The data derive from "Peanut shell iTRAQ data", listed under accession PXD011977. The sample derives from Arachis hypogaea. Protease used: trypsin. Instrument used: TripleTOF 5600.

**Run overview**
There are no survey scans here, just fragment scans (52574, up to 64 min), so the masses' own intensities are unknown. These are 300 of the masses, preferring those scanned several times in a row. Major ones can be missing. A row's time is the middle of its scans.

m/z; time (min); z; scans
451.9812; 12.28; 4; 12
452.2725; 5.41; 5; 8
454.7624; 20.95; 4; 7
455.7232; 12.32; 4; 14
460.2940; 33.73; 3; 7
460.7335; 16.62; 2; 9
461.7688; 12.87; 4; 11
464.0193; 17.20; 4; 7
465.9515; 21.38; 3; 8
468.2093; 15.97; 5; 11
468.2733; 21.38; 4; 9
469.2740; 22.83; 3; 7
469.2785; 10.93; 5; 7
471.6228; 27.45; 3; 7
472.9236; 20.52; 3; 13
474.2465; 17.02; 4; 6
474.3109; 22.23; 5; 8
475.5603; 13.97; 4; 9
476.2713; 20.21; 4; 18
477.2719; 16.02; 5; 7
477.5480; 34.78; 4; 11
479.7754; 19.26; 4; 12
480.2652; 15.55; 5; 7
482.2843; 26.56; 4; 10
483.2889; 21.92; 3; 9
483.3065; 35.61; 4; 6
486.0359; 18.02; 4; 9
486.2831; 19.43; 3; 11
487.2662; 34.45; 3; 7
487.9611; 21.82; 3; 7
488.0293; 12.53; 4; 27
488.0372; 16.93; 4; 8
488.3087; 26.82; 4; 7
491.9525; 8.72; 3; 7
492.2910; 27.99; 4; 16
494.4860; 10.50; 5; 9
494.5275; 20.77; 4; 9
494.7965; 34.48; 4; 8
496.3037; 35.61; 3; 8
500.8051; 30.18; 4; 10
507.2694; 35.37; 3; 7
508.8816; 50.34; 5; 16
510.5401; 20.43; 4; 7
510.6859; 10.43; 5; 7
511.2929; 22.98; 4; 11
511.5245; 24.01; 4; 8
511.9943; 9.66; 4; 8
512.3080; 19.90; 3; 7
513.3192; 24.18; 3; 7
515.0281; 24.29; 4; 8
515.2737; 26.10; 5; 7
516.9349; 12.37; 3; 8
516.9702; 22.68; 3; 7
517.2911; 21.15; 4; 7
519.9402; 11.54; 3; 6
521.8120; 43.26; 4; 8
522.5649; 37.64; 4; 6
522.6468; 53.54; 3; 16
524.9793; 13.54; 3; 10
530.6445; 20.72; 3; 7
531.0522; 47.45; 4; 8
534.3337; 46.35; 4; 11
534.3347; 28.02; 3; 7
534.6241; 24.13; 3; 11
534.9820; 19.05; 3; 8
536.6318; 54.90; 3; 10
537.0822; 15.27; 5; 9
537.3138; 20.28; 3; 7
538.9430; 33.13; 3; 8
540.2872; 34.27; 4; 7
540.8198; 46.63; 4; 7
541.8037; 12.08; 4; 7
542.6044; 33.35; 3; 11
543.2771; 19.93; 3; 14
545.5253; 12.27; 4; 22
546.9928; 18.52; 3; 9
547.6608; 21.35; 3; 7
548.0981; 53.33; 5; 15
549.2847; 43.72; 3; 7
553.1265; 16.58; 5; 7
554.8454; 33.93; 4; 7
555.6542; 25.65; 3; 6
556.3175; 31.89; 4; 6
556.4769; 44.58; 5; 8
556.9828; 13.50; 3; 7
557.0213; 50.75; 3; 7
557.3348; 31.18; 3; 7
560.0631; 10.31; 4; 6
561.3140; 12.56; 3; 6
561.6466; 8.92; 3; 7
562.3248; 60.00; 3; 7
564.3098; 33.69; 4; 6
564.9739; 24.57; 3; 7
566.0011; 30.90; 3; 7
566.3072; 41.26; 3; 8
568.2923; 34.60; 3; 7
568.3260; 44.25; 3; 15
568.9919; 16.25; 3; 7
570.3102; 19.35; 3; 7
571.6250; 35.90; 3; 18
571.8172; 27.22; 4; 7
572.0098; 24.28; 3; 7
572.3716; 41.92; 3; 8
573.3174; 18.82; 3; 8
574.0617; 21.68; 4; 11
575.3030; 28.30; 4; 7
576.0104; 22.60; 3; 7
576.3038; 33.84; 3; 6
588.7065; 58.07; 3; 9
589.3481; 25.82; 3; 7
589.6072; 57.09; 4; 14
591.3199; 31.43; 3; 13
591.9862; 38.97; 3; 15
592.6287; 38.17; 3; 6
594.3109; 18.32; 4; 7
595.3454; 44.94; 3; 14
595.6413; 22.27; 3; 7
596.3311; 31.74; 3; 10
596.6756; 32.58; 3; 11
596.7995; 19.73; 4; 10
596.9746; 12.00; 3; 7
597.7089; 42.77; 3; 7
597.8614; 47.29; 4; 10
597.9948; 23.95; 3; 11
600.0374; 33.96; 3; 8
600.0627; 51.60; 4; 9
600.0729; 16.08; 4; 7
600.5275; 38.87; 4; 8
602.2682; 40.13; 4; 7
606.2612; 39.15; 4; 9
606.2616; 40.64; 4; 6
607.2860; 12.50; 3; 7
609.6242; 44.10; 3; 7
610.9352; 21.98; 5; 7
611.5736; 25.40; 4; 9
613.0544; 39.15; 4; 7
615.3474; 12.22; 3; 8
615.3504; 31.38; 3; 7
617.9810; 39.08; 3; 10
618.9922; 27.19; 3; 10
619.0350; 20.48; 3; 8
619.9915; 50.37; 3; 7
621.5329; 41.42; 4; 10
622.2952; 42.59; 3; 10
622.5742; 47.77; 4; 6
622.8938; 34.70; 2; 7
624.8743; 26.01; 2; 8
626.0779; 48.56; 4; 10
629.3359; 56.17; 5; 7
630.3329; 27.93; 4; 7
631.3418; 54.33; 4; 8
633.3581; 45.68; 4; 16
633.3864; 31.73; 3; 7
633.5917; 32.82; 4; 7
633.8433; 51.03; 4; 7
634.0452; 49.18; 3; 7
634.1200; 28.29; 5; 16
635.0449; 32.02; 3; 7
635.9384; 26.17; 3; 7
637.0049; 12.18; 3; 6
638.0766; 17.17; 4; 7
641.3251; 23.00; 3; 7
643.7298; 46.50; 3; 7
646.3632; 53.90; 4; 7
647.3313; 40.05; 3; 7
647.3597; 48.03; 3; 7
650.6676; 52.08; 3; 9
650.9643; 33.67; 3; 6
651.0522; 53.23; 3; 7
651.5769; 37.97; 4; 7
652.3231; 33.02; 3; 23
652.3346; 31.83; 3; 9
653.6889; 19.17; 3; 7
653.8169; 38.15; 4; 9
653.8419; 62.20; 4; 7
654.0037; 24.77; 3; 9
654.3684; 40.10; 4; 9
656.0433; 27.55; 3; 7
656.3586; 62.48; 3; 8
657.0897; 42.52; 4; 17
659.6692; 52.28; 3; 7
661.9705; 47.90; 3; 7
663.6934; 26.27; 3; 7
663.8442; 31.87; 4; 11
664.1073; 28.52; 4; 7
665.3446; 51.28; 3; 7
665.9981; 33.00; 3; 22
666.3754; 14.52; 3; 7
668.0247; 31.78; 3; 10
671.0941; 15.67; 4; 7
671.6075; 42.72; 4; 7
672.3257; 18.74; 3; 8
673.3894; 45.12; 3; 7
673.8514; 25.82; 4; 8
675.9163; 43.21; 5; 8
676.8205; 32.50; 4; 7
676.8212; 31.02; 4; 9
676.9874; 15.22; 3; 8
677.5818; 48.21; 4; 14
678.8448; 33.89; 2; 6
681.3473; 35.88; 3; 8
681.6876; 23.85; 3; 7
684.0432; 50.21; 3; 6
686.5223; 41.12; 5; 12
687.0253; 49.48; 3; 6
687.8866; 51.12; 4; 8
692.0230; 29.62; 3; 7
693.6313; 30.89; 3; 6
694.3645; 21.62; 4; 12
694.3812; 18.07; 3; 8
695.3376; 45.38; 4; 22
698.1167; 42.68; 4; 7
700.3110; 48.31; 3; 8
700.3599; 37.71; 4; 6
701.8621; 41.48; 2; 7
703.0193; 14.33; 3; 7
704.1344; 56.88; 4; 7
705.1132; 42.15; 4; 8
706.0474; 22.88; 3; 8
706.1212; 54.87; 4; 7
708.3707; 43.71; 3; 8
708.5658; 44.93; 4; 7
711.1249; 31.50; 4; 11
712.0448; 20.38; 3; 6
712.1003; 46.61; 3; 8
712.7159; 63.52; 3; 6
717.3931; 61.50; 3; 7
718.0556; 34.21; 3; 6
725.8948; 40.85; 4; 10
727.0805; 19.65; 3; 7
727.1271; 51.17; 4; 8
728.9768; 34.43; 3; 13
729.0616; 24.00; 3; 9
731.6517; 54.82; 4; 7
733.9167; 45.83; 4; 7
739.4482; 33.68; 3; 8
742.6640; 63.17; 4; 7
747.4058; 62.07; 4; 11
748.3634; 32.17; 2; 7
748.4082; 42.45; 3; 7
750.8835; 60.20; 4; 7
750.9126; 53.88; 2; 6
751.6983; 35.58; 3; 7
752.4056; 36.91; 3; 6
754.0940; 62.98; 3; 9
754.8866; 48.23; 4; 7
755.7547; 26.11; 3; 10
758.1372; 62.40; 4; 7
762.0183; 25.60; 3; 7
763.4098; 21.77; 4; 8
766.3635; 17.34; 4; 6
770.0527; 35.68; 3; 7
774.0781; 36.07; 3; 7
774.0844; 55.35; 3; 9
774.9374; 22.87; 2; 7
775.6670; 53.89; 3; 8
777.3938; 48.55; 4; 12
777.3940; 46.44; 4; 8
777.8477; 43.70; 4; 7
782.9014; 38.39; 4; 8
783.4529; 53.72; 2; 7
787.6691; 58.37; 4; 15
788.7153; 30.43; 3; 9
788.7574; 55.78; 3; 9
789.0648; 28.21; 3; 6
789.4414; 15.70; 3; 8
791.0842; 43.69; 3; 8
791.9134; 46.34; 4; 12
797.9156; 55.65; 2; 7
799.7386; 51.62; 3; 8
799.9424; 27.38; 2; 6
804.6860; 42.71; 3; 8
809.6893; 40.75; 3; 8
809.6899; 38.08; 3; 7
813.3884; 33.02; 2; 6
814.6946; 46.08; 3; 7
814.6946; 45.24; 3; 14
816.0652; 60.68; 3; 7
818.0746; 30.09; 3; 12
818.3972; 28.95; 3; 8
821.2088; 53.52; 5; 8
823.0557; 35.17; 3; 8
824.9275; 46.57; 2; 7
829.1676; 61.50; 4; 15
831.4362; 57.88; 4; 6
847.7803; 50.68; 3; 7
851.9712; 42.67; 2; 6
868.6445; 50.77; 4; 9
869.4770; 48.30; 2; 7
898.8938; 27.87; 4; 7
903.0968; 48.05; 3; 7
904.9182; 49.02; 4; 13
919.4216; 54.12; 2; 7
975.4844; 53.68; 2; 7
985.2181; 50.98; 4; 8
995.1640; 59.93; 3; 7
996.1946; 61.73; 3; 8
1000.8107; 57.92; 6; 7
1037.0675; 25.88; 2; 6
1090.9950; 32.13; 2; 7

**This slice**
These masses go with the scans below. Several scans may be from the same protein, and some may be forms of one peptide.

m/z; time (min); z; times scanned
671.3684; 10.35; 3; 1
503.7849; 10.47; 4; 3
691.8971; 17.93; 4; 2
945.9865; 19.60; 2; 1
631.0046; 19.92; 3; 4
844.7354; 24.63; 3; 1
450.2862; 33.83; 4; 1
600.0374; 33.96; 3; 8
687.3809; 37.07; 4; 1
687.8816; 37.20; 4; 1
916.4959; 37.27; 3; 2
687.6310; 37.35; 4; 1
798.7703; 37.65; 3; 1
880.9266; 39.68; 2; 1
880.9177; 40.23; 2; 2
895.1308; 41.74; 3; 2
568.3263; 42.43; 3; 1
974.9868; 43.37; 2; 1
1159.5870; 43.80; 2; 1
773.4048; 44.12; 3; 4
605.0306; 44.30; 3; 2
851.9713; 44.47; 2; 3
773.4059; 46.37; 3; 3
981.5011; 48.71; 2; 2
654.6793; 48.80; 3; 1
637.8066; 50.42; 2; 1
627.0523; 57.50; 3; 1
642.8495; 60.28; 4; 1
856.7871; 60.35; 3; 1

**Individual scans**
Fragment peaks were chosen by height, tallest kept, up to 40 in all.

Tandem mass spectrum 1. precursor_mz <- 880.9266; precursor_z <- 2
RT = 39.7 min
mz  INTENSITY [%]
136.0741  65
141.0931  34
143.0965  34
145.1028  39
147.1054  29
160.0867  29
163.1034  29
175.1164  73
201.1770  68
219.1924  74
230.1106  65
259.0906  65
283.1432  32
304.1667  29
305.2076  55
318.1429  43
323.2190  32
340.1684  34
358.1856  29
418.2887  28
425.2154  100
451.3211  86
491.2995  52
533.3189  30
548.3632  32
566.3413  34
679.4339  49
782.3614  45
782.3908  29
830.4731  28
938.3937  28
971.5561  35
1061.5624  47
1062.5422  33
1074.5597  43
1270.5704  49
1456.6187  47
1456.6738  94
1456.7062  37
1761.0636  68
Possible peptides:
#1 [iTRAQ8plex]-WLEMDIEDSYR (prob. 90%)
Protein: MORN repeat-containing protein (Ahy_A08g039442, A0A445BWB3)
Peak identities: 425.22 [y3] | 175.12 [y1] | 136.07 [imm Y] | 491.30 [b1] | 1270.57 [y10] | 782.36 [y6] | 1074.56 [b6-18]

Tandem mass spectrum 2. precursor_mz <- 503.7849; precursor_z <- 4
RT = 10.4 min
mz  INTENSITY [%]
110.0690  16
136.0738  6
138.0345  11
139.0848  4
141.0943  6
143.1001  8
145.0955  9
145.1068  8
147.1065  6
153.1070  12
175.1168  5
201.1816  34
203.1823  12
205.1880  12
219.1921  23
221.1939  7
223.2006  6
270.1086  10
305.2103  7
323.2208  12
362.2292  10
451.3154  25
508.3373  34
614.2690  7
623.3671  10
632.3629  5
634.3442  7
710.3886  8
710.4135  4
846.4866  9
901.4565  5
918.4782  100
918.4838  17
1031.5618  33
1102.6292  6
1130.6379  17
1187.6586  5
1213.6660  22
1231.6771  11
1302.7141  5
Possible peptides:
#1 [iTRAQ8plex]-GMRPGDIVTASN[Deamidated]GK[iTRAQ8plex] (prob. 85%)
#2 something else (prob. 15%)
Protein: Cytosol aminopeptidase domain-containing protein (Ahy_A01g001368, A0A445EN18)
Peak identities: 918.48 [b6] | 508.34 [y2] | 1031.56 [b7] | 451.32 [y1] | 1213.67 [b9-18] | 1130.64 [b8] | 1231.68 [b9] | 362.23 [b1] | 623.37 [y3] | 270.11 [internal PGD] | 710.39 [y4] | 305.21 [cleaved tag] | 1102.63 [a8] | 901.46 [b6-17] | 1302.71 [b10]

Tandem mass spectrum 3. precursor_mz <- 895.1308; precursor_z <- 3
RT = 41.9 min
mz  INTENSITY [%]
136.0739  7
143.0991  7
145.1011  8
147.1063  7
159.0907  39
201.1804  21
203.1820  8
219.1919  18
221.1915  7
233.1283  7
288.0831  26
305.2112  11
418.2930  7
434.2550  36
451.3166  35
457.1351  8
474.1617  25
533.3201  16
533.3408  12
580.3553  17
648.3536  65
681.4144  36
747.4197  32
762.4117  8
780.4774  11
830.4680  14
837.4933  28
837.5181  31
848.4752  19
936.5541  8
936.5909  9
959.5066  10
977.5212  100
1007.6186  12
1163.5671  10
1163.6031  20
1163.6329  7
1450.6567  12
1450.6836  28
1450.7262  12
Possible peptides:
#1 [iTRAQ8plex]-EVDVTEWN[Deamidated]GDILAVGVTEK[iTRAQ8plex] (prob. 90%)
Protein: Cytosol aminopeptidase domain-containing protein (Ahy_A01g001368, A0A445EN18)
Peak identities: 977.52 [b6] | 648.35 [b3] | 159.09 [imm W] | 434.26 [b1] | 681.41 [y3] | 451.32 [y1] | 747.42 [b4] | 837.49 [y5] | 288.08 [internal N[Deamidated]GD] | 474.16 [internal WN[Deamidated]GD] | 1163.60 [b7] | 848.48 [b5] | 580.36 [y2] | 533.32 [b2] | 830.47 [b5-18] | 1007.62 [y7] | 1450.66 [b10] | 305.21 [cleaved tag] | 780.48 [y4] | 959.51 [b6-18] | 936.55 [y6]

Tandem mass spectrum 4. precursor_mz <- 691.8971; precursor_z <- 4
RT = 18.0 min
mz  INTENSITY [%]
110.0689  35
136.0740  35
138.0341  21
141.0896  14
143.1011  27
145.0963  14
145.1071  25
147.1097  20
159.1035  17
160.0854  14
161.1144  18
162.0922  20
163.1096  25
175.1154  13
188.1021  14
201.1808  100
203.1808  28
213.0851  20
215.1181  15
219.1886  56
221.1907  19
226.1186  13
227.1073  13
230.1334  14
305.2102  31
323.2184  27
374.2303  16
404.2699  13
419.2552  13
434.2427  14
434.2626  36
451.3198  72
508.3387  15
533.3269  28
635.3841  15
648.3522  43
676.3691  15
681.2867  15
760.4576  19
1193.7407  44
Possible peptides:
#1 [iTRAQ8plex]-EVDLK[iTRAQ8plex]PQQSPDQLNLK[iTRAQ8plex] (prob. 90%)
Protein: Phosphoinositide phosphatase SAC9 (Ahy_A03g011431, A0A445DQQ3)
Peak identities: 451.32 [y1] | 1193.74 [b5] | 648.35 [b3] | 533.33 [b2]

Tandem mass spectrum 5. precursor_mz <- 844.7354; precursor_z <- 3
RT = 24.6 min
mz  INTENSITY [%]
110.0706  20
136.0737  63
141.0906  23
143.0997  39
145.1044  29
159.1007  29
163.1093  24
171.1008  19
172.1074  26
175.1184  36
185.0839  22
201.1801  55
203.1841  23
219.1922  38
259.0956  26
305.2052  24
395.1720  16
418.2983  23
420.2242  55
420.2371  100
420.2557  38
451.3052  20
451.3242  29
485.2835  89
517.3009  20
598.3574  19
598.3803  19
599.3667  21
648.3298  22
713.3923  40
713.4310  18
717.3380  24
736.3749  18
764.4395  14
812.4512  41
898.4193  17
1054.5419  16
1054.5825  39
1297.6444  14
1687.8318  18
Possible peptides:
#1 [iTRAQ8plex]-DPMSYN[Deamidated]GASSYGGQVDLPVNR (prob. 55%)
#2 [iTRAQ8plex]-DPMSYNGASSYGGQVDLPVNR isolated at M+1 (prob. 35%)
A deamidated peptide is hard to tell from a heavier isotope of the unmodified one.
Protein: Phosphoinositide phosphatase SAC9 (Ahy_A03g011431, A0A445DQQ3)
Peak identities (first sequence): 420.24 [b1] | 485.28 [y4] | 136.07 [imm Y] | 812.45 [y7] | 713.39 [y6] | 1054.58 [y10] | 175.12 [y1] | 648.33 [b3] | 517.30 [b2] | 598.36 [y5] | 898.42 [b5]

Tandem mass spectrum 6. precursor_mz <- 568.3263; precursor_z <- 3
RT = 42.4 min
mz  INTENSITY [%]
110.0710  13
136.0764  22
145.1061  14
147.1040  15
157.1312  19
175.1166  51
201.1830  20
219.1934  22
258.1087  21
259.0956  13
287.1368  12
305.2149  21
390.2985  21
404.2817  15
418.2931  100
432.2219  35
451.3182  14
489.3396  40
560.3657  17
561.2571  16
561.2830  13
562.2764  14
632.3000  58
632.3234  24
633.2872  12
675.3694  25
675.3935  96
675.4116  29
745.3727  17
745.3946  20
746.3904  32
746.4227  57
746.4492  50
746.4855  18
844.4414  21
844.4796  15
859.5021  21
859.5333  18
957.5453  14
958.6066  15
Possible peptides:
#1 [iTRAQ8plex]-LAADAIVLAEGAER (prob. 99%)
Protein: Ubiquitin carboxyl-terminal hydrolase (Ahy_A08g040170, A0A445BYR5)
Peak identities: 418.29 [b1] | 675.39 [b4] | 632.30 [y6] | 746.42 [b5] | 175.12 [y1] | 489.34 [b2] | 432.22 [y4] | 844.44 [y8] | 258.11 [internal AAD] | 390.30 [a1] | 745.39 [y7] | 859.53 [b6] | 560.37 [b3] | 561.26 [y5] | 958.61 [b7] | 957.55 [y9] | 287.14 [y2-17]

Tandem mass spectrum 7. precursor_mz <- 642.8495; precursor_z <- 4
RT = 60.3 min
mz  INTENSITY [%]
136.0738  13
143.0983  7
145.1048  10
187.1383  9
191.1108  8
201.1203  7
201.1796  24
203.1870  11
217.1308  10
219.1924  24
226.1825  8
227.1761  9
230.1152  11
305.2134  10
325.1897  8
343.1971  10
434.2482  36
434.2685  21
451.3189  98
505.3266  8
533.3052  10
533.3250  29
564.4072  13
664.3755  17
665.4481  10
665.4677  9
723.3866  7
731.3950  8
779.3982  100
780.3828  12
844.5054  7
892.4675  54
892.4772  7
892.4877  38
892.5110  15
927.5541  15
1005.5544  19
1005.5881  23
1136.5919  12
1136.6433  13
Possible peptides:
#1 [iTRAQ8plex]-EVMDLIMITQYFDTIK[iTRAQ8plex] (prob. 99%)
Protein: Band 7 domain-containing protein (Ahy_A05g023870, A0A445D4Q6)
Peak identities: 779.40 [b4] | 451.32 [y1] | 434.25 [b1] | 533.33 [b2] | 1005.55 [b6] | 664.38 [b3] | 927.55 [y5] | 136.07 [imm Y] | 564.41 [y2] | 1136.59 [b7] | 230.12 [internal TQ] | 665.45 [y3] | 343.20 [internal ITQ] | 305.21 [cleaved tag] | 227.18 [internal LI] | 505.33 [a2] | 325.19 [internal ITQ-18] | 892.48 [b5]

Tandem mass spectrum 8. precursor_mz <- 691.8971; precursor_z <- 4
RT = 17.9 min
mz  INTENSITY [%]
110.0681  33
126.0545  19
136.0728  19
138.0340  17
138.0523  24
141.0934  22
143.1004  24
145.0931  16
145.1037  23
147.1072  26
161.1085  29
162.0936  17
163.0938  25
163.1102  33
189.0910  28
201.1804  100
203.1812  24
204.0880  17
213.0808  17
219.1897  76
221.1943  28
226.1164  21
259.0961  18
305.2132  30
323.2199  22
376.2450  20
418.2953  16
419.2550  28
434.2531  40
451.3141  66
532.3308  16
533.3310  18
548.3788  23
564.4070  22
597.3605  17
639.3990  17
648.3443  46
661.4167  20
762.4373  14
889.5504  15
The same precursor as scan 4 and at about the same time. Shared peaks include scan 4's b2, b3 and y1.
Possible peptides:
#1 [iTRAQ8plex]-EVDLK[iTRAQ8plex]PQQSPDQLNLK[iTRAQ8plex] (prob. 90%)
Protein: Phosphoinositide phosphatase SAC9 (Ahy_A03g011431, A0A445DQQ3)
Peak identities: 451.31 [y1] | 648.34 [b3] | 434.25 [b1] | 305.21 [cleaved tag] | 564.41 [y2] | 661.42 [y3-17] | 533.33 [b2] | 597.36 [b5(2+)]

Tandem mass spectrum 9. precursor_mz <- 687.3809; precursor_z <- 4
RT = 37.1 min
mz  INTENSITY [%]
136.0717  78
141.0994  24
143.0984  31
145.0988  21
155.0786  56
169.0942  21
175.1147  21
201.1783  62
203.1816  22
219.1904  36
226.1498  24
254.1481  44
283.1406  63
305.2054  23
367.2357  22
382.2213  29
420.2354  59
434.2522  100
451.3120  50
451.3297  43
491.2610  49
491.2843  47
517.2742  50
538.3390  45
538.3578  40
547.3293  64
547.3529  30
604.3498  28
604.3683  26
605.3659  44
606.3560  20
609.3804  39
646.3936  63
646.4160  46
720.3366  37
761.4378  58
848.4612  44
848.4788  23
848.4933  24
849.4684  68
Possible peptides:
#1 [iTRAQ8plex]-ELVNSPANVLTPGVLAEEASK[iTRAQ8plex] (prob. 90%)
Protein: Cytosol aminopeptidase domain-containing protein (Ahy_A01g001368, A0A445EN18)
Peak identities: 434.25 [b1] | 849.47 [y5-18] | 547.33 [b2] | 283.14 [internal PAN] | 451.31 [y1] | 646.42 [b3] | 254.15 [internal PGV] | 538.36 [y2] | 609.38 [y3] | 604.35 [y9(2+)]

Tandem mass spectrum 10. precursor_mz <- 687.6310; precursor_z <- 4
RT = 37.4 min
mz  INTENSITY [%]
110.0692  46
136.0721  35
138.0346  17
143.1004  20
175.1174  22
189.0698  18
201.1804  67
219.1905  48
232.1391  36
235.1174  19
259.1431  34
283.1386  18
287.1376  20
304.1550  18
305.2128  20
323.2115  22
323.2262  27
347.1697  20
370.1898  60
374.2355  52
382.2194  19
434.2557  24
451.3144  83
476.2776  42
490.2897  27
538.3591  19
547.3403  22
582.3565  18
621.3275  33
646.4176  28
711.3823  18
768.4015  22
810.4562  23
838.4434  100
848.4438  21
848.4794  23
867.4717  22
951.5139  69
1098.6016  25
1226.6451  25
Possible peptides:
#1 [iTRAQ8plex]-ELVN[Deamidated]SPANVLTPGVLAEEASK[iTRAQ8plex] (prob. 45%)
#2 [iTRAQ8plex]-ELVNSPANVLTPGVLAEEASK[iTRAQ8plex] isolated at M+1 (prob. 25%)
#3 [iTRAQ8plex]-ELVNSPAN[Deamidated]VLTPGVLAEEASK[iTRAQ8plex] (prob. 5%)
#4 something else (prob. 25%)
Protein: Cytosol aminopeptidase domain-containing protein (Ahy_A01g001368, A0A445EN18), if the peptide is right
Peak identities (first sequence): 451.31 [y1] | 646.42 [b3] | 434.26 [b1] | 848.48 [b5] | 867.47 [y5] | 547.34 [b2] | 305.21 [cleaved tag] | 538.36 [y2]

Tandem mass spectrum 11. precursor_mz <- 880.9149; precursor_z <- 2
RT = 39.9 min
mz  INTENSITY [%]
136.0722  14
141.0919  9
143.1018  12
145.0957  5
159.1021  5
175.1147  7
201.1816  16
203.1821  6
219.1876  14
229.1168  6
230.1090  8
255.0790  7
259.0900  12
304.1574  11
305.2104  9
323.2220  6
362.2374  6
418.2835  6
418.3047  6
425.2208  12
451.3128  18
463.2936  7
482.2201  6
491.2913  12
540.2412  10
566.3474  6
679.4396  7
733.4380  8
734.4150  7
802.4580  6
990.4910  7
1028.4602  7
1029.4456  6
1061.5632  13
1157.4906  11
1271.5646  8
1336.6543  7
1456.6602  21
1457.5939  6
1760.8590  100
Possible peptides:
#1 [iTRAQ8plex]-WLEMDIEDSYR (prob. 90%)
Protein: MORN repeat-containing protein (Ahy_A08g039442, A0A445BWB3)
Peak identities: 1760.86 [parent] | 425.22 [y3] | 491.29 [b1] | 1157.49 [y9] | 540.24 [y4] | 733.44 [b3] | 1336.65 [b8] | 1028.46 [y8] | 463.29 [a1]

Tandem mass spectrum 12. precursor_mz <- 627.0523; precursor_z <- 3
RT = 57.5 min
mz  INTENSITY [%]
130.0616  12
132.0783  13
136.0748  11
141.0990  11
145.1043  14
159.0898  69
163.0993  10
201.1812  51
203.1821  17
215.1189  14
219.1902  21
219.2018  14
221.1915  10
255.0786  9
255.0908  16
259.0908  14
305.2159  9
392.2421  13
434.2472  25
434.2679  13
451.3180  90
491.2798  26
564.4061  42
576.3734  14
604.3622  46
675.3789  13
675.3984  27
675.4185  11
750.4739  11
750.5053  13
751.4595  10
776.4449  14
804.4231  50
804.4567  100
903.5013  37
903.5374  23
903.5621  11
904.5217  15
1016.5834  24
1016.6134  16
Possible peptides:
#1 [iTRAQ8plex]-EGLAEVLLWLK[iTRAQ8plex] (prob. 99%)
Protein: NAD-dependent epimerase/dehydratase domain-containing protein (Ahy_A07g034246, A0A445CBQ1)
Peak identities: 451.32 [y1] | 159.09 [imm W] | 604.36 [b3] | 564.41 [y2] | 903.50 [b6] | 675.40 [b4] | 491.28 [b2] | 434.25 [b1] | 1016.58 [b7] | 576.37 [a3] | 750.47 [y3]

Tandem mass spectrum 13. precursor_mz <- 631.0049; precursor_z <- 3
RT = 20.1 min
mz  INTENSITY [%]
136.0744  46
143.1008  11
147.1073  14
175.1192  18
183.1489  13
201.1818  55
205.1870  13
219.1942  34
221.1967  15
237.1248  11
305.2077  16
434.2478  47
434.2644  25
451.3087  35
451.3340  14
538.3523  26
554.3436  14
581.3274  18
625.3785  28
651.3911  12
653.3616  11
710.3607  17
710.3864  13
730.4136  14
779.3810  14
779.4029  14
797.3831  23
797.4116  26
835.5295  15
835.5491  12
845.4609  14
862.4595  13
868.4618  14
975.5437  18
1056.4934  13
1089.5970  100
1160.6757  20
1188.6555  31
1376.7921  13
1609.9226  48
Possible peptides:
#1 [iTRAQ8plex]-EFESMQPLSSK[iTRAQ8plex] (prob. 99%)
Protein: Hyaluronan/mRNA-binding protein domain-containing protein (Ahy_A09g045974, A0A445BNJ1)
Peak identities: 434.25 [b1] | 625.38 [y3] | 538.35 [y2] | 797.41 [b4] | 581.33 [b2] | 710.36 [b3] | 835.53 [y5] | 779.38 [b4-18] | 1056.49 [b6]

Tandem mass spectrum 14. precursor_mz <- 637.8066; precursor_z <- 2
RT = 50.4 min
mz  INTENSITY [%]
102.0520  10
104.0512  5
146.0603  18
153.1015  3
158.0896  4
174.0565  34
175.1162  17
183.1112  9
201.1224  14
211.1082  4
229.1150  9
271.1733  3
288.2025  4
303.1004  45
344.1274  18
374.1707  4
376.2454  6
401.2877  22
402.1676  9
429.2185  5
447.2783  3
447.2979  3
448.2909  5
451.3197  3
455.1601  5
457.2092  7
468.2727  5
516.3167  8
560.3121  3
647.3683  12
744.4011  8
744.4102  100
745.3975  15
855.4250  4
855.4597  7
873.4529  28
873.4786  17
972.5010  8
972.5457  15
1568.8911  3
Possible peptides:
#1 [Acetyl]-MEVEPMDLLR (prob. 99%)
Protein: Ubiquitin carboxyl-terminal hydrolase (Ahy_A08g040170, A0A445BYR5)
Peak identities: 744.41 [y6] | 303.10 [b2] | 174.06 [b1] | 873.45 [y7] | 401.29 [y3] | 344.13 [internal PMD] | 175.12 [y1] | 402.17 [b3] | 972.50 [y8] | 516.32 [y4] | 457.21 [internal VEPM] | 104.05 [imm M] | 158.09 [y1-17] | 288.20 [y2] | 855.43 [y7-18] | 374.17 [a3] | 271.17 [y2-17]

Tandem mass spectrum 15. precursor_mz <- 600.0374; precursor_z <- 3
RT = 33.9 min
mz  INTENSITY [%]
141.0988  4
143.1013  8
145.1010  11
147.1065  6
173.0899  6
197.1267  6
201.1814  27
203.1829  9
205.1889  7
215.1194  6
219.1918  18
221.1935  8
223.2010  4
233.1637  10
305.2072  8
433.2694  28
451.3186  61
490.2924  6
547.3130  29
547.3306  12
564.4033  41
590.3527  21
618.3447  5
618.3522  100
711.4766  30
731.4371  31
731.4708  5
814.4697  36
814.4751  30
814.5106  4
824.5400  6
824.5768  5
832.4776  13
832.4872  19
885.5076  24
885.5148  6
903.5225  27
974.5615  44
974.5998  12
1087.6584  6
Possible peptides:
#1 [iTRAQ8plex]-QGGAITAALFLK[iTRAQ8plex] (prob. 99%)
Protein: Cytosol aminopeptidase domain-containing protein (Ahy_A01g001368, A0A445EN18)
Peak identities: 618.35 [b4] | 451.32 [y1] | 974.56 [b8] | 564.40 [y2] | 731.44 [b5] | 814.48 [b6-18] | 711.48 [y3] | 547.31 [b3] | 433.27 [b1] | 903.52 [b7] | 885.51 [b7-18] | 832.49 [b6] | 490.29 [b2] | 1087.66 [b9]

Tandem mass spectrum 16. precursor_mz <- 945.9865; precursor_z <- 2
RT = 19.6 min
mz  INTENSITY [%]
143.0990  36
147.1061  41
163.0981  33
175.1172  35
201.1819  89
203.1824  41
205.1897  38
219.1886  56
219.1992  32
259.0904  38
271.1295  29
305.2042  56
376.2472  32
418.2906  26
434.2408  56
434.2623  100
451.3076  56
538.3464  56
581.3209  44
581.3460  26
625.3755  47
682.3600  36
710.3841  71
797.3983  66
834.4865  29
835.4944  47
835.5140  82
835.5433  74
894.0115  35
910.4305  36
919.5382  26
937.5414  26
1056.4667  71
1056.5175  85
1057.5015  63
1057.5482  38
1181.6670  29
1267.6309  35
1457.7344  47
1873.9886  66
The same neutral mass as scan 13, at another charge and at about the same time. Shared peaks include scan 13's b2, b4, b6, y2, y3 and y5.
Possible peptides:
#1 [iTRAQ8plex]-EFESMQPLSSK[iTRAQ8plex] (prob. 99%)
Protein: Hyaluronan/mRNA-binding protein domain-containing protein (Ahy_A09g045974, A0A445BNJ1)
Peak identities: 434.26 [b1] | 1056.52 [b6] | 835.51 [y5] | 797.40 [b4] | 538.35 [y2] | 1457.73 [y10] | 625.38 [y3] | 581.32 [b2] | 682.36 [a3] | 910.43 [b5-18] | 1181.67 [y8]

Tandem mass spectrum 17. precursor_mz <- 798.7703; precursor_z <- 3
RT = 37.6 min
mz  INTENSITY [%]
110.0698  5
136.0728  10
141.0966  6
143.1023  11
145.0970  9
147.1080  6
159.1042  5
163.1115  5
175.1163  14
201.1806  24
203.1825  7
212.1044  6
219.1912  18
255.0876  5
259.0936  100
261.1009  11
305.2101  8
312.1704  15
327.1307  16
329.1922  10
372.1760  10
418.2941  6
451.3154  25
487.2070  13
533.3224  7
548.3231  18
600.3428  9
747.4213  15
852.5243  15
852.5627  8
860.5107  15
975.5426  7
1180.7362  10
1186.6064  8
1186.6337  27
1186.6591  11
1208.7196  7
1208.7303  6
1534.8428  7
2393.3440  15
Possible peptides:
#1 [iTRAQ8plex]-K[iTRAQ8plex]DWGIPNDLFGTLPGR (prob. 99%)
Protein: Peroxiredoxin Q, chloroplastic (Ahy_B03g065230, A0A445A145)
Peak identities: 1186.63 [y11] | 548.32 [b4(2+)] | 327.13 [internal PND] | 747.42 [y7] | 860.51 [y8] | 852.52 [b2] | 312.17 [y3-17] | 175.12 [y1] | 329.19 [y3] | 600.34 [y6] | 305.21 [cleaved tag] | 975.54 [y9] | 1534.84 [b8] | 1208.72 [b5]

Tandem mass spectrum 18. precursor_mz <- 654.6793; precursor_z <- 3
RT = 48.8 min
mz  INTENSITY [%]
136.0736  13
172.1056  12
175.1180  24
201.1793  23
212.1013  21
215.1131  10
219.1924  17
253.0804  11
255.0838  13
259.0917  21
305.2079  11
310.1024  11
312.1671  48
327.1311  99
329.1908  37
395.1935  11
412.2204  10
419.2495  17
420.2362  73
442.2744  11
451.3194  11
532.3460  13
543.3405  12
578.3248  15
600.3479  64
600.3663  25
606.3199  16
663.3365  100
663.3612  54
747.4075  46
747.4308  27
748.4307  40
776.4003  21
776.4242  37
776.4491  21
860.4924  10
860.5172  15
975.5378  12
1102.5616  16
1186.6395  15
Relative to scan 17, this peptide measures about 432.27 Da lighter. Shared peaks include scan 17's y1, y3, y6, y7, y8, y9 and y11. Moved by the same mass: that scan's b8 to 1102.56 (b7 here).
Possible peptides:
#1 [iTRAQ8plex]-DWGIPNDLFGTLPGR (prob. 99%)
Protein: Peroxiredoxin Q, chloroplastic (Ahy_B03g065230, A0A445A145)
Peak identities: 663.34 [b3] | 420.24 [b1] | 600.35 [y6] | 312.17 [y3-17] | 747.41 [y7] | 748.43 [a4] | 776.42 [b4] | 329.19 [y3] | 175.12 [y1] | 212.10 [internal PN] | 1102.56 [b7] | 606.32 [b2] | 1186.64 [y11] | 578.32 [a2] | 975.54 [y9] | 442.27 [y4] | 215.11 [y2-17] | 860.49 [y8]

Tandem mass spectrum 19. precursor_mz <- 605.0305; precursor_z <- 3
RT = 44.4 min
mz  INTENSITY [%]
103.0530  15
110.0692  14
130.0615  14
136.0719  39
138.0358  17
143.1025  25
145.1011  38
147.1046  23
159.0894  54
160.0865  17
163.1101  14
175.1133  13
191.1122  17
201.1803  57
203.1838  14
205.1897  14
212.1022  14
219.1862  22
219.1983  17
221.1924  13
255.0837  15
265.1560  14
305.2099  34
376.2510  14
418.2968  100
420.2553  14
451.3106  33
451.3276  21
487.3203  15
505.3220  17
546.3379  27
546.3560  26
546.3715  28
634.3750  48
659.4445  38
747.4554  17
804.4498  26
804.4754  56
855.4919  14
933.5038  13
Possible peptides:
#1 [iTRAQ8plex]-IQIWLFEQK[iTRAQ8plex] (prob. 95%)
Protein: Small nuclear ribonucleoprotein E (Ahy_A02g009121, A0A445AV79)
Peak identities: 418.30 [b1] | 159.09 [imm W] | 634.38 [y7(2+)] | 659.44 [b3] | 451.31 [y1] | 546.36 [b2] | 855.49 [y4]

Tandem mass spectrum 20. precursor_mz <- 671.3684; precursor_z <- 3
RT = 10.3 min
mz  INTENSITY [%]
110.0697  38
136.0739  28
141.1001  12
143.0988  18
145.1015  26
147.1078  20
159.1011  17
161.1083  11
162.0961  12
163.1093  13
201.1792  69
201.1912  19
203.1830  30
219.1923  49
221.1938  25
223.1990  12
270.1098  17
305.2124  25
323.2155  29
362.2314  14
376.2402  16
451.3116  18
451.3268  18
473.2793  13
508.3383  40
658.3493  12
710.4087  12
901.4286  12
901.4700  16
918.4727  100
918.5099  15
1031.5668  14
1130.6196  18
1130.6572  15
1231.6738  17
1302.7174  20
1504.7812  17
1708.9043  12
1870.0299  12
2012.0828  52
Same neutral mass as scan 2, in a different charge state and at about the same time. Recurring here: scan 2's b1, b6, b7, b8, b9, b10, y1 and y2.
Possible peptides:
#1 [iTRAQ8plex]-GMRPGDIVTASN[Deamidated]GK[iTRAQ8plex] (prob. 98%)
Protein: Cytosol aminopeptidase domain-containing protein (Ahy_A01g001368, A0A445EN18)
Peak identities: 918.47 [b6] | 508.34 [y2] | 305.21 [cleaved tag] | 1302.72 [b10] | 1130.62 [b8] | 451.31 [y1] | 270.11 [internal PGD] | 1504.78 [b12] | 1231.67 [b9] | 1031.57 [b7] | 362.23 [b1] | 710.41 [y4]

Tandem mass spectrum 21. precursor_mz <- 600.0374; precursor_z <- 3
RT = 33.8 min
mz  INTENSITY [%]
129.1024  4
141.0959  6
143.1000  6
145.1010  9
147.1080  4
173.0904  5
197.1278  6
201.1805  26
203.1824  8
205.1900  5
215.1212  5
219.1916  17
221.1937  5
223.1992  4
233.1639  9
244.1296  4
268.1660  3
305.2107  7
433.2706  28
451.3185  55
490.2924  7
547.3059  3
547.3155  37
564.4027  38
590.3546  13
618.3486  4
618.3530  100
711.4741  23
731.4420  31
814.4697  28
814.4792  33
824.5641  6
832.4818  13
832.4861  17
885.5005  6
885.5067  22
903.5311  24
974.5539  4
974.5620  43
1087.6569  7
The same precursor as scan 15 and at about the same time. Recurring here: that scan's b5, b6, b7, b8, b9, y1, y2 and y3.
Possible peptides:
#1 [iTRAQ8plex]-QGGAITAALFLK[iTRAQ8plex] (prob. 99%)
Protein: Cytosol aminopeptidase domain-containing protein (Ahy_A01g001368, A0A445EN18)
Peak identities: 618.35 [b4] | 451.32 [y1] | 564.40 [y2] | 547.32 [b3] | 731.44 [b5] | 433.27 [b1] | 814.47 [b6-18] | 903.53 [b7] | 711.47 [y3] | 885.51 [b7-18] | 590.35 [a4] | 832.48 [b6] | 490.29 [b2] | 1087.66 [b9] | 305.21 [cleaved tag] | 824.56 [y4] | 974.55 [b8] | 244.13 [internal TAA]

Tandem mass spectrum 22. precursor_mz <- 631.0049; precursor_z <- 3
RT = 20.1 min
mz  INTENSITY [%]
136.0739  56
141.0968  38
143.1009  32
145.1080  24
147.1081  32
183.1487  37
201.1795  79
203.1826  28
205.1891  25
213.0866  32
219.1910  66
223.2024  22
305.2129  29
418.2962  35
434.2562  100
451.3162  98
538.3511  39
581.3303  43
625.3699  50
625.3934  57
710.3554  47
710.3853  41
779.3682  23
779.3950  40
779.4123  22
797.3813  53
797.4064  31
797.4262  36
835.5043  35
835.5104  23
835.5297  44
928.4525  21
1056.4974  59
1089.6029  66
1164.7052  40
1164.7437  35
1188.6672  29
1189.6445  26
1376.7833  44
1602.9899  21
Same precursor as scan 13 and at about the same time. The peaks in common include that scan's b1, b2, b3, b4, b6, y2, y3 and y5.
Possible peptides:
#1 [iTRAQ8plex]-EFESMQPLSSK[iTRAQ8plex] (prob. 99%)
Protein: Hyaluronan/mRNA-binding protein domain-containing protein (Ahy_A09g045974, A0A445BNJ1)
Peak identities: 434.26 [b1] | 451.32 [y1] | 1056.50 [b6] | 625.39 [y3] | 710.36 [b3] | 581.33 [b2] | 779.40 [b4-18] | 538.35 [y2] | 797.41 [b4] | 305.21 [cleaved tag] | 835.51 [y5] | 928.45 [b5]

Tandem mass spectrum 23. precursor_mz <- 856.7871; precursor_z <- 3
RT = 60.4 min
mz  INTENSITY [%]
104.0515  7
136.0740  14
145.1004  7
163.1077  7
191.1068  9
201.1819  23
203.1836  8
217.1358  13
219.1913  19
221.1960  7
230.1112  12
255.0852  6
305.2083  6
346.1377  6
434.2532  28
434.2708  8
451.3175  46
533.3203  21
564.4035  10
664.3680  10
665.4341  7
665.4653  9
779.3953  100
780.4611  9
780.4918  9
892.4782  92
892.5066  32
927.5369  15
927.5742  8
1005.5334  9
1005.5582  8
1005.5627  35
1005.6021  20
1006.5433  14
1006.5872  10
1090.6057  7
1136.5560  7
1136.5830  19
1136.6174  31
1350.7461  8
Same neutral mass as scan 7, at another charge and at about the same time. Shared peaks include that scan's b3, b4, b5, b6, b7, y1, y2 and y5.
Possible peptides:
#1 [iTRAQ8plex]-EVMDLIMITQYFDTIK[iTRAQ8plex] (prob. 99%)
Protein: Band 7 domain-containing protein (Ahy_A05g023870, A0A445D4Q6)
Peak identities: 779.40 [b4] | 892.48 [b5] | 451.32 [y1] | 434.25 [b1] | 533.32 [b2] | 1136.58 [b7] | 927.54 [y5] | 136.07 [imm Y] | 230.11 [internal TQ] | 664.37 [b3] | 564.40 [y2] | 780.49 [y4] | 1005.56 [b6] | 1350.75 [b9] | 1090.61 [y6] | 104.05 [imm M]

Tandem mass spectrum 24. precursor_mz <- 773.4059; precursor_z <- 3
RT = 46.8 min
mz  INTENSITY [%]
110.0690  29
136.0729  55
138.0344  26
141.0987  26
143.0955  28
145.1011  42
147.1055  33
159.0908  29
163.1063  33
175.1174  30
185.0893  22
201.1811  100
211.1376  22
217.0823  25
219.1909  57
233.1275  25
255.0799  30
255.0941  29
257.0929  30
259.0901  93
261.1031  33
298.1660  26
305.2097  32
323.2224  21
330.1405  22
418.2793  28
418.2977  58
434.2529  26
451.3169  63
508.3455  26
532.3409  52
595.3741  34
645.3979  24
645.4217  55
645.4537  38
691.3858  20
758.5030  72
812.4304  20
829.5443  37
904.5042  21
Possible peptides:
#1 [iTRAQ8plex]-LGGLLAEASSEEDFSGK[iTRAQ8plex] (prob. 99%)
Protein: Cytosol aminopeptidase domain-containing protein (Ahy_A01g001368, A0A445EN18)
Peak identities: 758.50 [b5] | 451.32 [y1] | 418.30 [b1] | 645.42 [b4] | 532.34 [b3] | 829.54 [b6] | 595.37 [y3] | 508.35 [y2]

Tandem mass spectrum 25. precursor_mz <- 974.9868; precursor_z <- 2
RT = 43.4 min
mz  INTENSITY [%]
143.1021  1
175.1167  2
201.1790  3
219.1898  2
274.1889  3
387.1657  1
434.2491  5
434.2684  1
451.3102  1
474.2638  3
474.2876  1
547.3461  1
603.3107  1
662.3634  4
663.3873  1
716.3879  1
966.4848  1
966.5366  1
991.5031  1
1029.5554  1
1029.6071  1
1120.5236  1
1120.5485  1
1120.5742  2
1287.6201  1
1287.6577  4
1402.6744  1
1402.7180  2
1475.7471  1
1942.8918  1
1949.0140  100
Possible peptides:
#1 [iTRAQ8plex]-ELDEEAELIEAEVR (prob. 99%)
Protein: MORN repeat-containing protein (Ahy_A08g039442, A0A445BWB3)
Peak identities: 1949.01 [parent] | 434.25 [b1] | 1287.66 [y11] | 662.36 [b3] | 274.19 [y2] | 474.26 [y4] | 175.12 [y1] | 1029.56 [y9] | 547.35 [b2] | 716.39 [y6] | 603.31 [y5] | 1120.52 [b7] | 1475.75 [b10] | 1402.67 [y12] | 966.48 [parent-17(2+)] | 991.50 [b6]

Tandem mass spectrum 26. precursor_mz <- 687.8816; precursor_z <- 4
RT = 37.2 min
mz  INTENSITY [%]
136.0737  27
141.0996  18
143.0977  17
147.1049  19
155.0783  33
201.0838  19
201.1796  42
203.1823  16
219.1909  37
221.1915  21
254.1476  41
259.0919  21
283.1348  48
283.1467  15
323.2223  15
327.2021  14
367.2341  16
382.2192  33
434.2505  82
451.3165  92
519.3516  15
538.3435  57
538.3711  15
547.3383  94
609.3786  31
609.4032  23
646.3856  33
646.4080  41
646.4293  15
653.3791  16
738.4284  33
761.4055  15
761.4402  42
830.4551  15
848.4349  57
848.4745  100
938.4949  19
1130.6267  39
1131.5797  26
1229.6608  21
Possible peptides:
#1 [iTRAQ8plex]-ELVN[Deamidated]SPANVLTPGVLAEEASK[iTRAQ8plex] isolated at M+1 (prob. 55%)
#2 [iTRAQ8plex]-ELVN[Deamidated]SPAN[Deamidated]VLTPGVLAEEASK[iTRAQ8plex] (prob. 35%)
A deamidated peptide is hard to tell from a heavier isotope of the unmodified one.
Protein: Cytosol aminopeptidase domain-containing protein (Ahy_A01g001368, A0A445EN18)
Peak identities (first sequence): 848.47 [b5] | 547.34 [b2] | 451.32 [y1] | 434.25 [b1] | 538.34 [y2] | 761.44 [b4] | 646.41 [b3] | 254.15 [internal PGV] | 738.43 [y4] | 609.38 [y3] | 259.09 [internal EE] | 1229.66 [b9] | 938.49 [y6] | 367.23 [internal PGVL] | 830.46 [b5-18] | 519.35 [a2] | 327.20 [internal NVL]

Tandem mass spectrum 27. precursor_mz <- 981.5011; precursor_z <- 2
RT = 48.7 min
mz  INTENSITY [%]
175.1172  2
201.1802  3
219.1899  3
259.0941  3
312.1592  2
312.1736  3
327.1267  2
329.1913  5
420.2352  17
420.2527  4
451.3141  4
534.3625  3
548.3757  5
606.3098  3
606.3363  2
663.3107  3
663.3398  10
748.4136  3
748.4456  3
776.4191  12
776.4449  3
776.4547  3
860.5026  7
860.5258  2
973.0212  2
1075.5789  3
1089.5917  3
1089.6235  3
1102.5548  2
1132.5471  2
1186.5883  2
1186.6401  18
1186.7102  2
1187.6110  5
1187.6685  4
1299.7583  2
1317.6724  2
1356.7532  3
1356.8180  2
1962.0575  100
The same neutral mass as scan 18, at another charge and at about the same time. Recurring here: that scan's b2, b3, b4, b7, y1, y3, y8 and y11.
Possible peptides:
#1 [iTRAQ8plex]-DWGIPNDLFGTLPGR (prob. 99%)
Protein: Peroxiredoxin Q, chloroplastic (Ahy_B03g065230, A0A445A145)
Peak identities: 1186.64 [y11] | 420.24 [b1] | 776.42 [b4] | 663.34 [b3] | 860.50 [y8] | 329.19 [y3] | 1356.75 [y13] | 606.31 [b2] | 175.12 [y1] | 1102.55 [b7] | 973.02 [parent-17(2+)] | 327.13 [internal PND]

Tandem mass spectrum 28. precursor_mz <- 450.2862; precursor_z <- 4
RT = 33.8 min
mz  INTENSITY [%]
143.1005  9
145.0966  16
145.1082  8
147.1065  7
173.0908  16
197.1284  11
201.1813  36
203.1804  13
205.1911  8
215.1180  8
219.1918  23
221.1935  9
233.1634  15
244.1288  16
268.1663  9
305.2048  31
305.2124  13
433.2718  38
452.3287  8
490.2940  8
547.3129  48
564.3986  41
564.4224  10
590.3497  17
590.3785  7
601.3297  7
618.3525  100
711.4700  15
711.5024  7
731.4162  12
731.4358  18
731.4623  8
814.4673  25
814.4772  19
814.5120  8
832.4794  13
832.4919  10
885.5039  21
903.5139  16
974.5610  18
The same neutral mass as scan 15, in a different charge state and at about the same time. The peaks in common include scan 15's b3, b4, b5, b6, b7, b8, y2 and y3.
Possible peptides:
#1 [iTRAQ8plex]-QGGAITAALFLK[iTRAQ8plex] (prob. 99%)
Protein: Cytosol aminopeptidase domain-containing protein (Ahy_A01g001368, A0A445EN18)
Peak identities: 618.35 [b4] | 547.31 [b3] | 564.40 [y2] | 433.27 [b1] | 885.50 [b7-18] | 814.48 [b6-18] | 731.44 [b5] | 974.56 [b8] | 173.09 [internal TA] | 244.13 [internal TAA] | 903.51 [b7] | 145.10 [internal TA-28] | 711.47 [y3] | 832.48 [b6] | 305.21 [cleaved tag] | 490.29 [b2] | 601.33 [b4-17]

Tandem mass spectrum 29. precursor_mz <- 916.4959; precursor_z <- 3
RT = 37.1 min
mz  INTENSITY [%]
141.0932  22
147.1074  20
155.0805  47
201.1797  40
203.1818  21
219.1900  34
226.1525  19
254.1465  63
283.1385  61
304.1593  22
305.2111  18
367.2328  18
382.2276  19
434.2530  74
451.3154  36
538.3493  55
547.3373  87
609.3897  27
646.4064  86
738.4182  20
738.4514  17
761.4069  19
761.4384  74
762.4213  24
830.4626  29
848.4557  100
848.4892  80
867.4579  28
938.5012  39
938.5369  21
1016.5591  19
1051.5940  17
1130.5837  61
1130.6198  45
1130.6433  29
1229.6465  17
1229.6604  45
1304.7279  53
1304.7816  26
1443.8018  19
Relative to scan 9, the neutral mass is about 0.97 Da heavier. Recurring here: that scan's b1, b2, b3, y1, y2 and y3.
Possible peptides:
#1 [iTRAQ8plex]-ELVN[Deamidated]SPANVLTPGVLAEEASK[iTRAQ8plex] (prob. 99%)
Protein: Cytosol aminopeptidase domain-containing protein (Ahy_A01g001368, A0A445EN18)
Peak identities: 848.46 [b5] | 547.34 [b2] | 646.41 [b3] | 434.25 [b1] | 761.44 [b4] | 254.15 [internal PGV] | 283.14 [internal PAN] | 1130.58 [b8] | 538.35 [y2] | 1304.73 [y10] | 155.08 [internal PG] | 1229.66 [b9] | 938.50 [y6] | 451.32 [y1] | 830.46 [b5-18] | 867.46 [y5] | 609.39 [y3] | 738.42 [y4] | 1016.56 [b7] | 1443.80 [b11] | 367.23 [internal PGVL] | 305.21 [cleaved tag] | 1051.59 [y7]

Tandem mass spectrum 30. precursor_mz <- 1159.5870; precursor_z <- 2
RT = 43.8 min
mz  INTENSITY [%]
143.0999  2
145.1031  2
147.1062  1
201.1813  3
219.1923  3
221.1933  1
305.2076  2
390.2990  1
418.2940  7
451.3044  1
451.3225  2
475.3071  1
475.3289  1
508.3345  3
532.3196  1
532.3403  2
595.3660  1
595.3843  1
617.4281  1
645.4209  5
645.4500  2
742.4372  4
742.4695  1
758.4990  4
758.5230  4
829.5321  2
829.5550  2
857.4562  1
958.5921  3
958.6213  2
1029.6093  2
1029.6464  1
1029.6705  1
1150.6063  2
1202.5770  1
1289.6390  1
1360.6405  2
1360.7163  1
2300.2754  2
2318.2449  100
Same neutral mass as scan 24, at another charge, but 3 min earlier. The peaks in common include scan 24's b1, b3, b4, b5, b6, y1, y2 and y3.
Possible peptides:
#1 [iTRAQ8plex]-LGGLLAEASSEEDFSGK[iTRAQ8plex] (prob. 99%)
Protein: Cytosol aminopeptidase domain-containing protein (Ahy_A01g001368, A0A445EN18)
Peak identities: 418.29 [b1] | 645.42 [b4] | 742.44 [y4] | 758.50 [b5] | 958.59 [b7] | 508.33 [y2] | 1150.61 [parent-18(2+)] | 829.56 [b6] | 532.34 [b3] | 1360.64 [y10] | 1029.61 [b8] | 451.32 [y1] | 475.31 [b2] | 390.30 [a1] | 617.43 [a4] | 1289.64 [y9] | 595.37 [y3] | 1202.58 [y8] | 857.46 [y5]

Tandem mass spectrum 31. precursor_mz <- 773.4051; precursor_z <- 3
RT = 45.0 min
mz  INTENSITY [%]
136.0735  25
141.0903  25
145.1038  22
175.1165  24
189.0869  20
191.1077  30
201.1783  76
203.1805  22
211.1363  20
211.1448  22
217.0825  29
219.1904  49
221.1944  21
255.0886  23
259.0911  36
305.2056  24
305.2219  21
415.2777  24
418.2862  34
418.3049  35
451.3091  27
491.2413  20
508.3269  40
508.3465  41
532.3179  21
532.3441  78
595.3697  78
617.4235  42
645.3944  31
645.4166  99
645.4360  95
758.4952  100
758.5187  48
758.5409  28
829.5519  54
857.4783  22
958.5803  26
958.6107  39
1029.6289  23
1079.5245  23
The same precursor as scan 24, but 2 min earlier. Shared peaks include scan 24's b1, b3, b4, b5, b6, y2 and y3.
Possible peptides:
#1 [iTRAQ8plex]-LGGLLAEASSEEDFSGK[iTRAQ8plex] (prob. 99%)
Protein: Cytosol aminopeptidase domain-containing protein (Ahy_A01g001368, A0A445EN18)
Peak identities: 645.42 [b4] | 532.34 [b3] | 595.37 [y3] | 829.55 [b6] | 758.52 [b5] | 508.35 [y2] | 418.30 [b1] | 958.58 [b7] | 1029.63 [b8] | 857.48 [y5]

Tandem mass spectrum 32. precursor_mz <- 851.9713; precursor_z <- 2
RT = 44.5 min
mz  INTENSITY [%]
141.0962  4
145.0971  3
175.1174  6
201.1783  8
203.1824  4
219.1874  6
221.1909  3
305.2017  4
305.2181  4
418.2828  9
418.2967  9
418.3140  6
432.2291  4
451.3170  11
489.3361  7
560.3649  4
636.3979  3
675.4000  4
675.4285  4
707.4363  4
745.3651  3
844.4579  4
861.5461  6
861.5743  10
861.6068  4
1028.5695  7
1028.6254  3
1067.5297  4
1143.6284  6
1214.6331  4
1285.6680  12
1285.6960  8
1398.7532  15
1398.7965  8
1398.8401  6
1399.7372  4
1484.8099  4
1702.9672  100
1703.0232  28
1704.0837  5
The same neutral mass as scan 6, in a different charge state, but 2 min later. Recurring here: scan 6's b1, b2, b3, b4, y1 and y8.
Possible peptides:
#1 [iTRAQ8plex]-LAADAIVLAEGAER (prob. 90%)
Protein: Ubiquitin carboxyl-terminal hydrolase (Ahy_A08g040170, A0A445BYR5)
Peak identities: 1702.97 [parent] | 1285.67 [y13] | 418.30 [b1] | 1028.57 [y10] | 489.34 [b2] | 175.12 [y1] | 1214.63 [y12] | 675.40 [b4] | 560.36 [b3] | 844.46 [y8]

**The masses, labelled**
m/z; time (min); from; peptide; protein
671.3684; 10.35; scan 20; [iTRAQ8plex]-GMRPGDIVTASN[Deamidated]GK[iTRAQ8plex]; Cytosol aminopeptidase domain-containing protein (A0A445EN18)
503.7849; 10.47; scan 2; [iTRAQ8plex]-GMRPGDIVTASN[Deamidated]GK[iTRAQ8plex]; Cytosol aminopeptidase domain-containing protein (A0A445EN18)
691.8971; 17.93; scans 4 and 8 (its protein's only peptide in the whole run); [iTRAQ8plex]-EVDLK[iTRAQ8plex]PQQSPDQLNLK[iTRAQ8plex]; Phosphoinositide phosphatase SAC9 (A0A445DQQ3) (rests on one peptide)
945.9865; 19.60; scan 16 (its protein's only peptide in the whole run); [iTRAQ8plex]-EFESMQPLSSK[iTRAQ8plex]; Hyaluronan/mRNA-binding protein domain-containing protein (A0A445BNJ1) (rests on one peptide)
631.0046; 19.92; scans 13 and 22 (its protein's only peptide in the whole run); [iTRAQ8plex]-EFESMQPLSSK[iTRAQ8plex]; Hyaluronan/mRNA-binding protein domain-containing protein (A0A445BNJ1) (rests on one peptide)
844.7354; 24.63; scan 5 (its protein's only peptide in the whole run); [iTRAQ8plex]-DPMSYN[Deamidated]GASSYGGQVDLPVNR (uncertain); Phosphoinositide phosphatase SAC9 (A0A445DQQ3) (rests on one peptide)
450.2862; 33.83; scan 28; [iTRAQ8plex]-QGGAITAALFLK[iTRAQ8plex]; Cytosol aminopeptidase domain-containing protein (A0A445EN18)
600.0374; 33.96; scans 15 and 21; [iTRAQ8plex]-QGGAITAALFLK[iTRAQ8plex]; Cytosol aminopeptidase domain-containing protein (A0A445EN18)
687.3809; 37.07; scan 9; [iTRAQ8plex]-ELVNSPANVLTPGVLAEEASK[iTRAQ8plex]; Cytosol aminopeptidase domain-containing protein (A0A445EN18)
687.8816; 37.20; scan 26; [iTRAQ8plex]-ELVN[Deamidated]SPANVLTPGVLAEEASK[iTRAQ8plex] isolated at M+1 (uncertain); Cytosol aminopeptidase domain-containing protein (A0A445EN18)
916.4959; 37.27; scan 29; [iTRAQ8plex]-ELVN[Deamidated]SPANVLTPGVLAEEASK[iTRAQ8plex]; Cytosol aminopeptidase domain-containing protein (A0A445EN18)
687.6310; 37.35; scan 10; [iTRAQ8plex]-ELVN[Deamidated]SPANVLTPGVLAEEASK[iTRAQ8plex] (only a guess); Cytosol aminopeptidase domain-containing protein (A0A445EN18), if the peptide is right
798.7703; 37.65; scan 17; [iTRAQ8plex]-K[iTRAQ8plex]DWGIPNDLFGTLPGR; Peroxiredoxin Q, chloroplastic (A0A445A145)
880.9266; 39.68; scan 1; [iTRAQ8plex]-WLEMDIEDSYR; MORN repeat-containing protein (A0A445BWB3)
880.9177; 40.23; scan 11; [iTRAQ8plex]-WLEMDIEDSYR; MORN repeat-containing protein (A0A445BWB3)
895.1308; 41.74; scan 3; [iTRAQ8plex]-EVDVTEWN[Deamidated]GDILAVGVTEK[iTRAQ8plex]; Cytosol aminopeptidase domain-containing protein (A0A445EN18)
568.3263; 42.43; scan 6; [iTRAQ8plex]-LAADAIVLAEGAER; Ubiquitin carboxyl-terminal hydrolase (A0A445BYR5)
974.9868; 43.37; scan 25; [iTRAQ8plex]-ELDEEAELIEAEVR; MORN repeat-containing protein (A0A445BWB3)
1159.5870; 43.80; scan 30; [iTRAQ8plex]-LGGLLAEASSEEDFSGK[iTRAQ8plex]; Cytosol aminopeptidase domain-containing protein (A0A445EN18)
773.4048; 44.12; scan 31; [iTRAQ8plex]-LGGLLAEASSEEDFSGK[iTRAQ8plex]; Cytosol aminopeptidase domain-containing protein (A0A445EN18)
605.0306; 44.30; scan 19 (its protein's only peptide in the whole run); [iTRAQ8plex]-IQIWLFEQK[iTRAQ8plex]; Small nuclear ribonucleoprotein E (A0A445AV79) (rests on one peptide)
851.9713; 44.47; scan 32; [iTRAQ8plex]-LAADAIVLAEGAER; Ubiquitin carboxyl-terminal hydrolase (A0A445BYR5)
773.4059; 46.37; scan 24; [iTRAQ8plex]-LGGLLAEASSEEDFSGK[iTRAQ8plex]; Cytosol aminopeptidase domain-containing protein (A0A445EN18)
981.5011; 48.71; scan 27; [iTRAQ8plex]-DWGIPNDLFGTLPGR; Peroxiredoxin Q, chloroplastic (A0A445A145)
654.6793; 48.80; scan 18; [iTRAQ8plex]-DWGIPNDLFGTLPGR; Peroxiredoxin Q, chloroplastic (A0A445A145)
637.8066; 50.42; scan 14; [Acetyl]-MEVEPMDLLR; Ubiquitin carboxyl-terminal hydrolase (A0A445BYR5)
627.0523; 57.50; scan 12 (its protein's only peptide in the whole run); [iTRAQ8plex]-EGLAEVLLWLK[iTRAQ8plex]; NAD-dependent epimerase/dehydratase domain-containing protein (A0A445CBQ1) (rests on one peptide)
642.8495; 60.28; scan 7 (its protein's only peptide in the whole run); [iTRAQ8plex]-EVMDLIMITQYFDTIK[iTRAQ8plex]; Band 7 domain-containing protein (A0A445D4Q6) (rests on one peptide)
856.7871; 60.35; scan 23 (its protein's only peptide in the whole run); [iTRAQ8plex]-EVMDLIMITQYFDTIK[iTRAQ8plex]; Band 7 domain-containing protein (A0A445D4Q6) (rests on one peptide)

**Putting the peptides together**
- Scans 1, 11 and 25: 2 peptides of MORN repeat-containing protein (Ahy_A08g039442, A0A445BWB3). These scans cover residues 294-304 and 609-622 of its 946 residues.
- Scans 2, 3, 9, 15, 20, 21, 24, 26, 28, 29, 30 and 31: 5 peptides of Cytosol aminopeptidase domain-containing protein (Ahy_A01g001368, A0A445EN18). These scans cover residues 77-95, 117-133, 262-282, 407-420 and 520-531 of its 576 residues. Scan 10 may belong here too.
- Scans 4, 5 and 8: 2 peptides of Phosphoinositide phosphatase SAC9 (Ahy_A03g011431, A0A445DQQ3). These scans cover residues 1188-1208 and 1493-1508 of its 1690 residues.
- Scans 6, 14 and 32: 2 peptides of Ubiquitin carboxyl-terminal hydrolase (Ahy_A08g040170, A0A445BYR5). These scans cover residues 2-11 and 136-149 of its 810 residues.
- Scans 17, 18 and 27: 2 peptides of Peroxiredoxin Q, chloroplastic (Ahy_B03g065230, A0A445A145). These scans cover residues 167-182 of its 217 residues.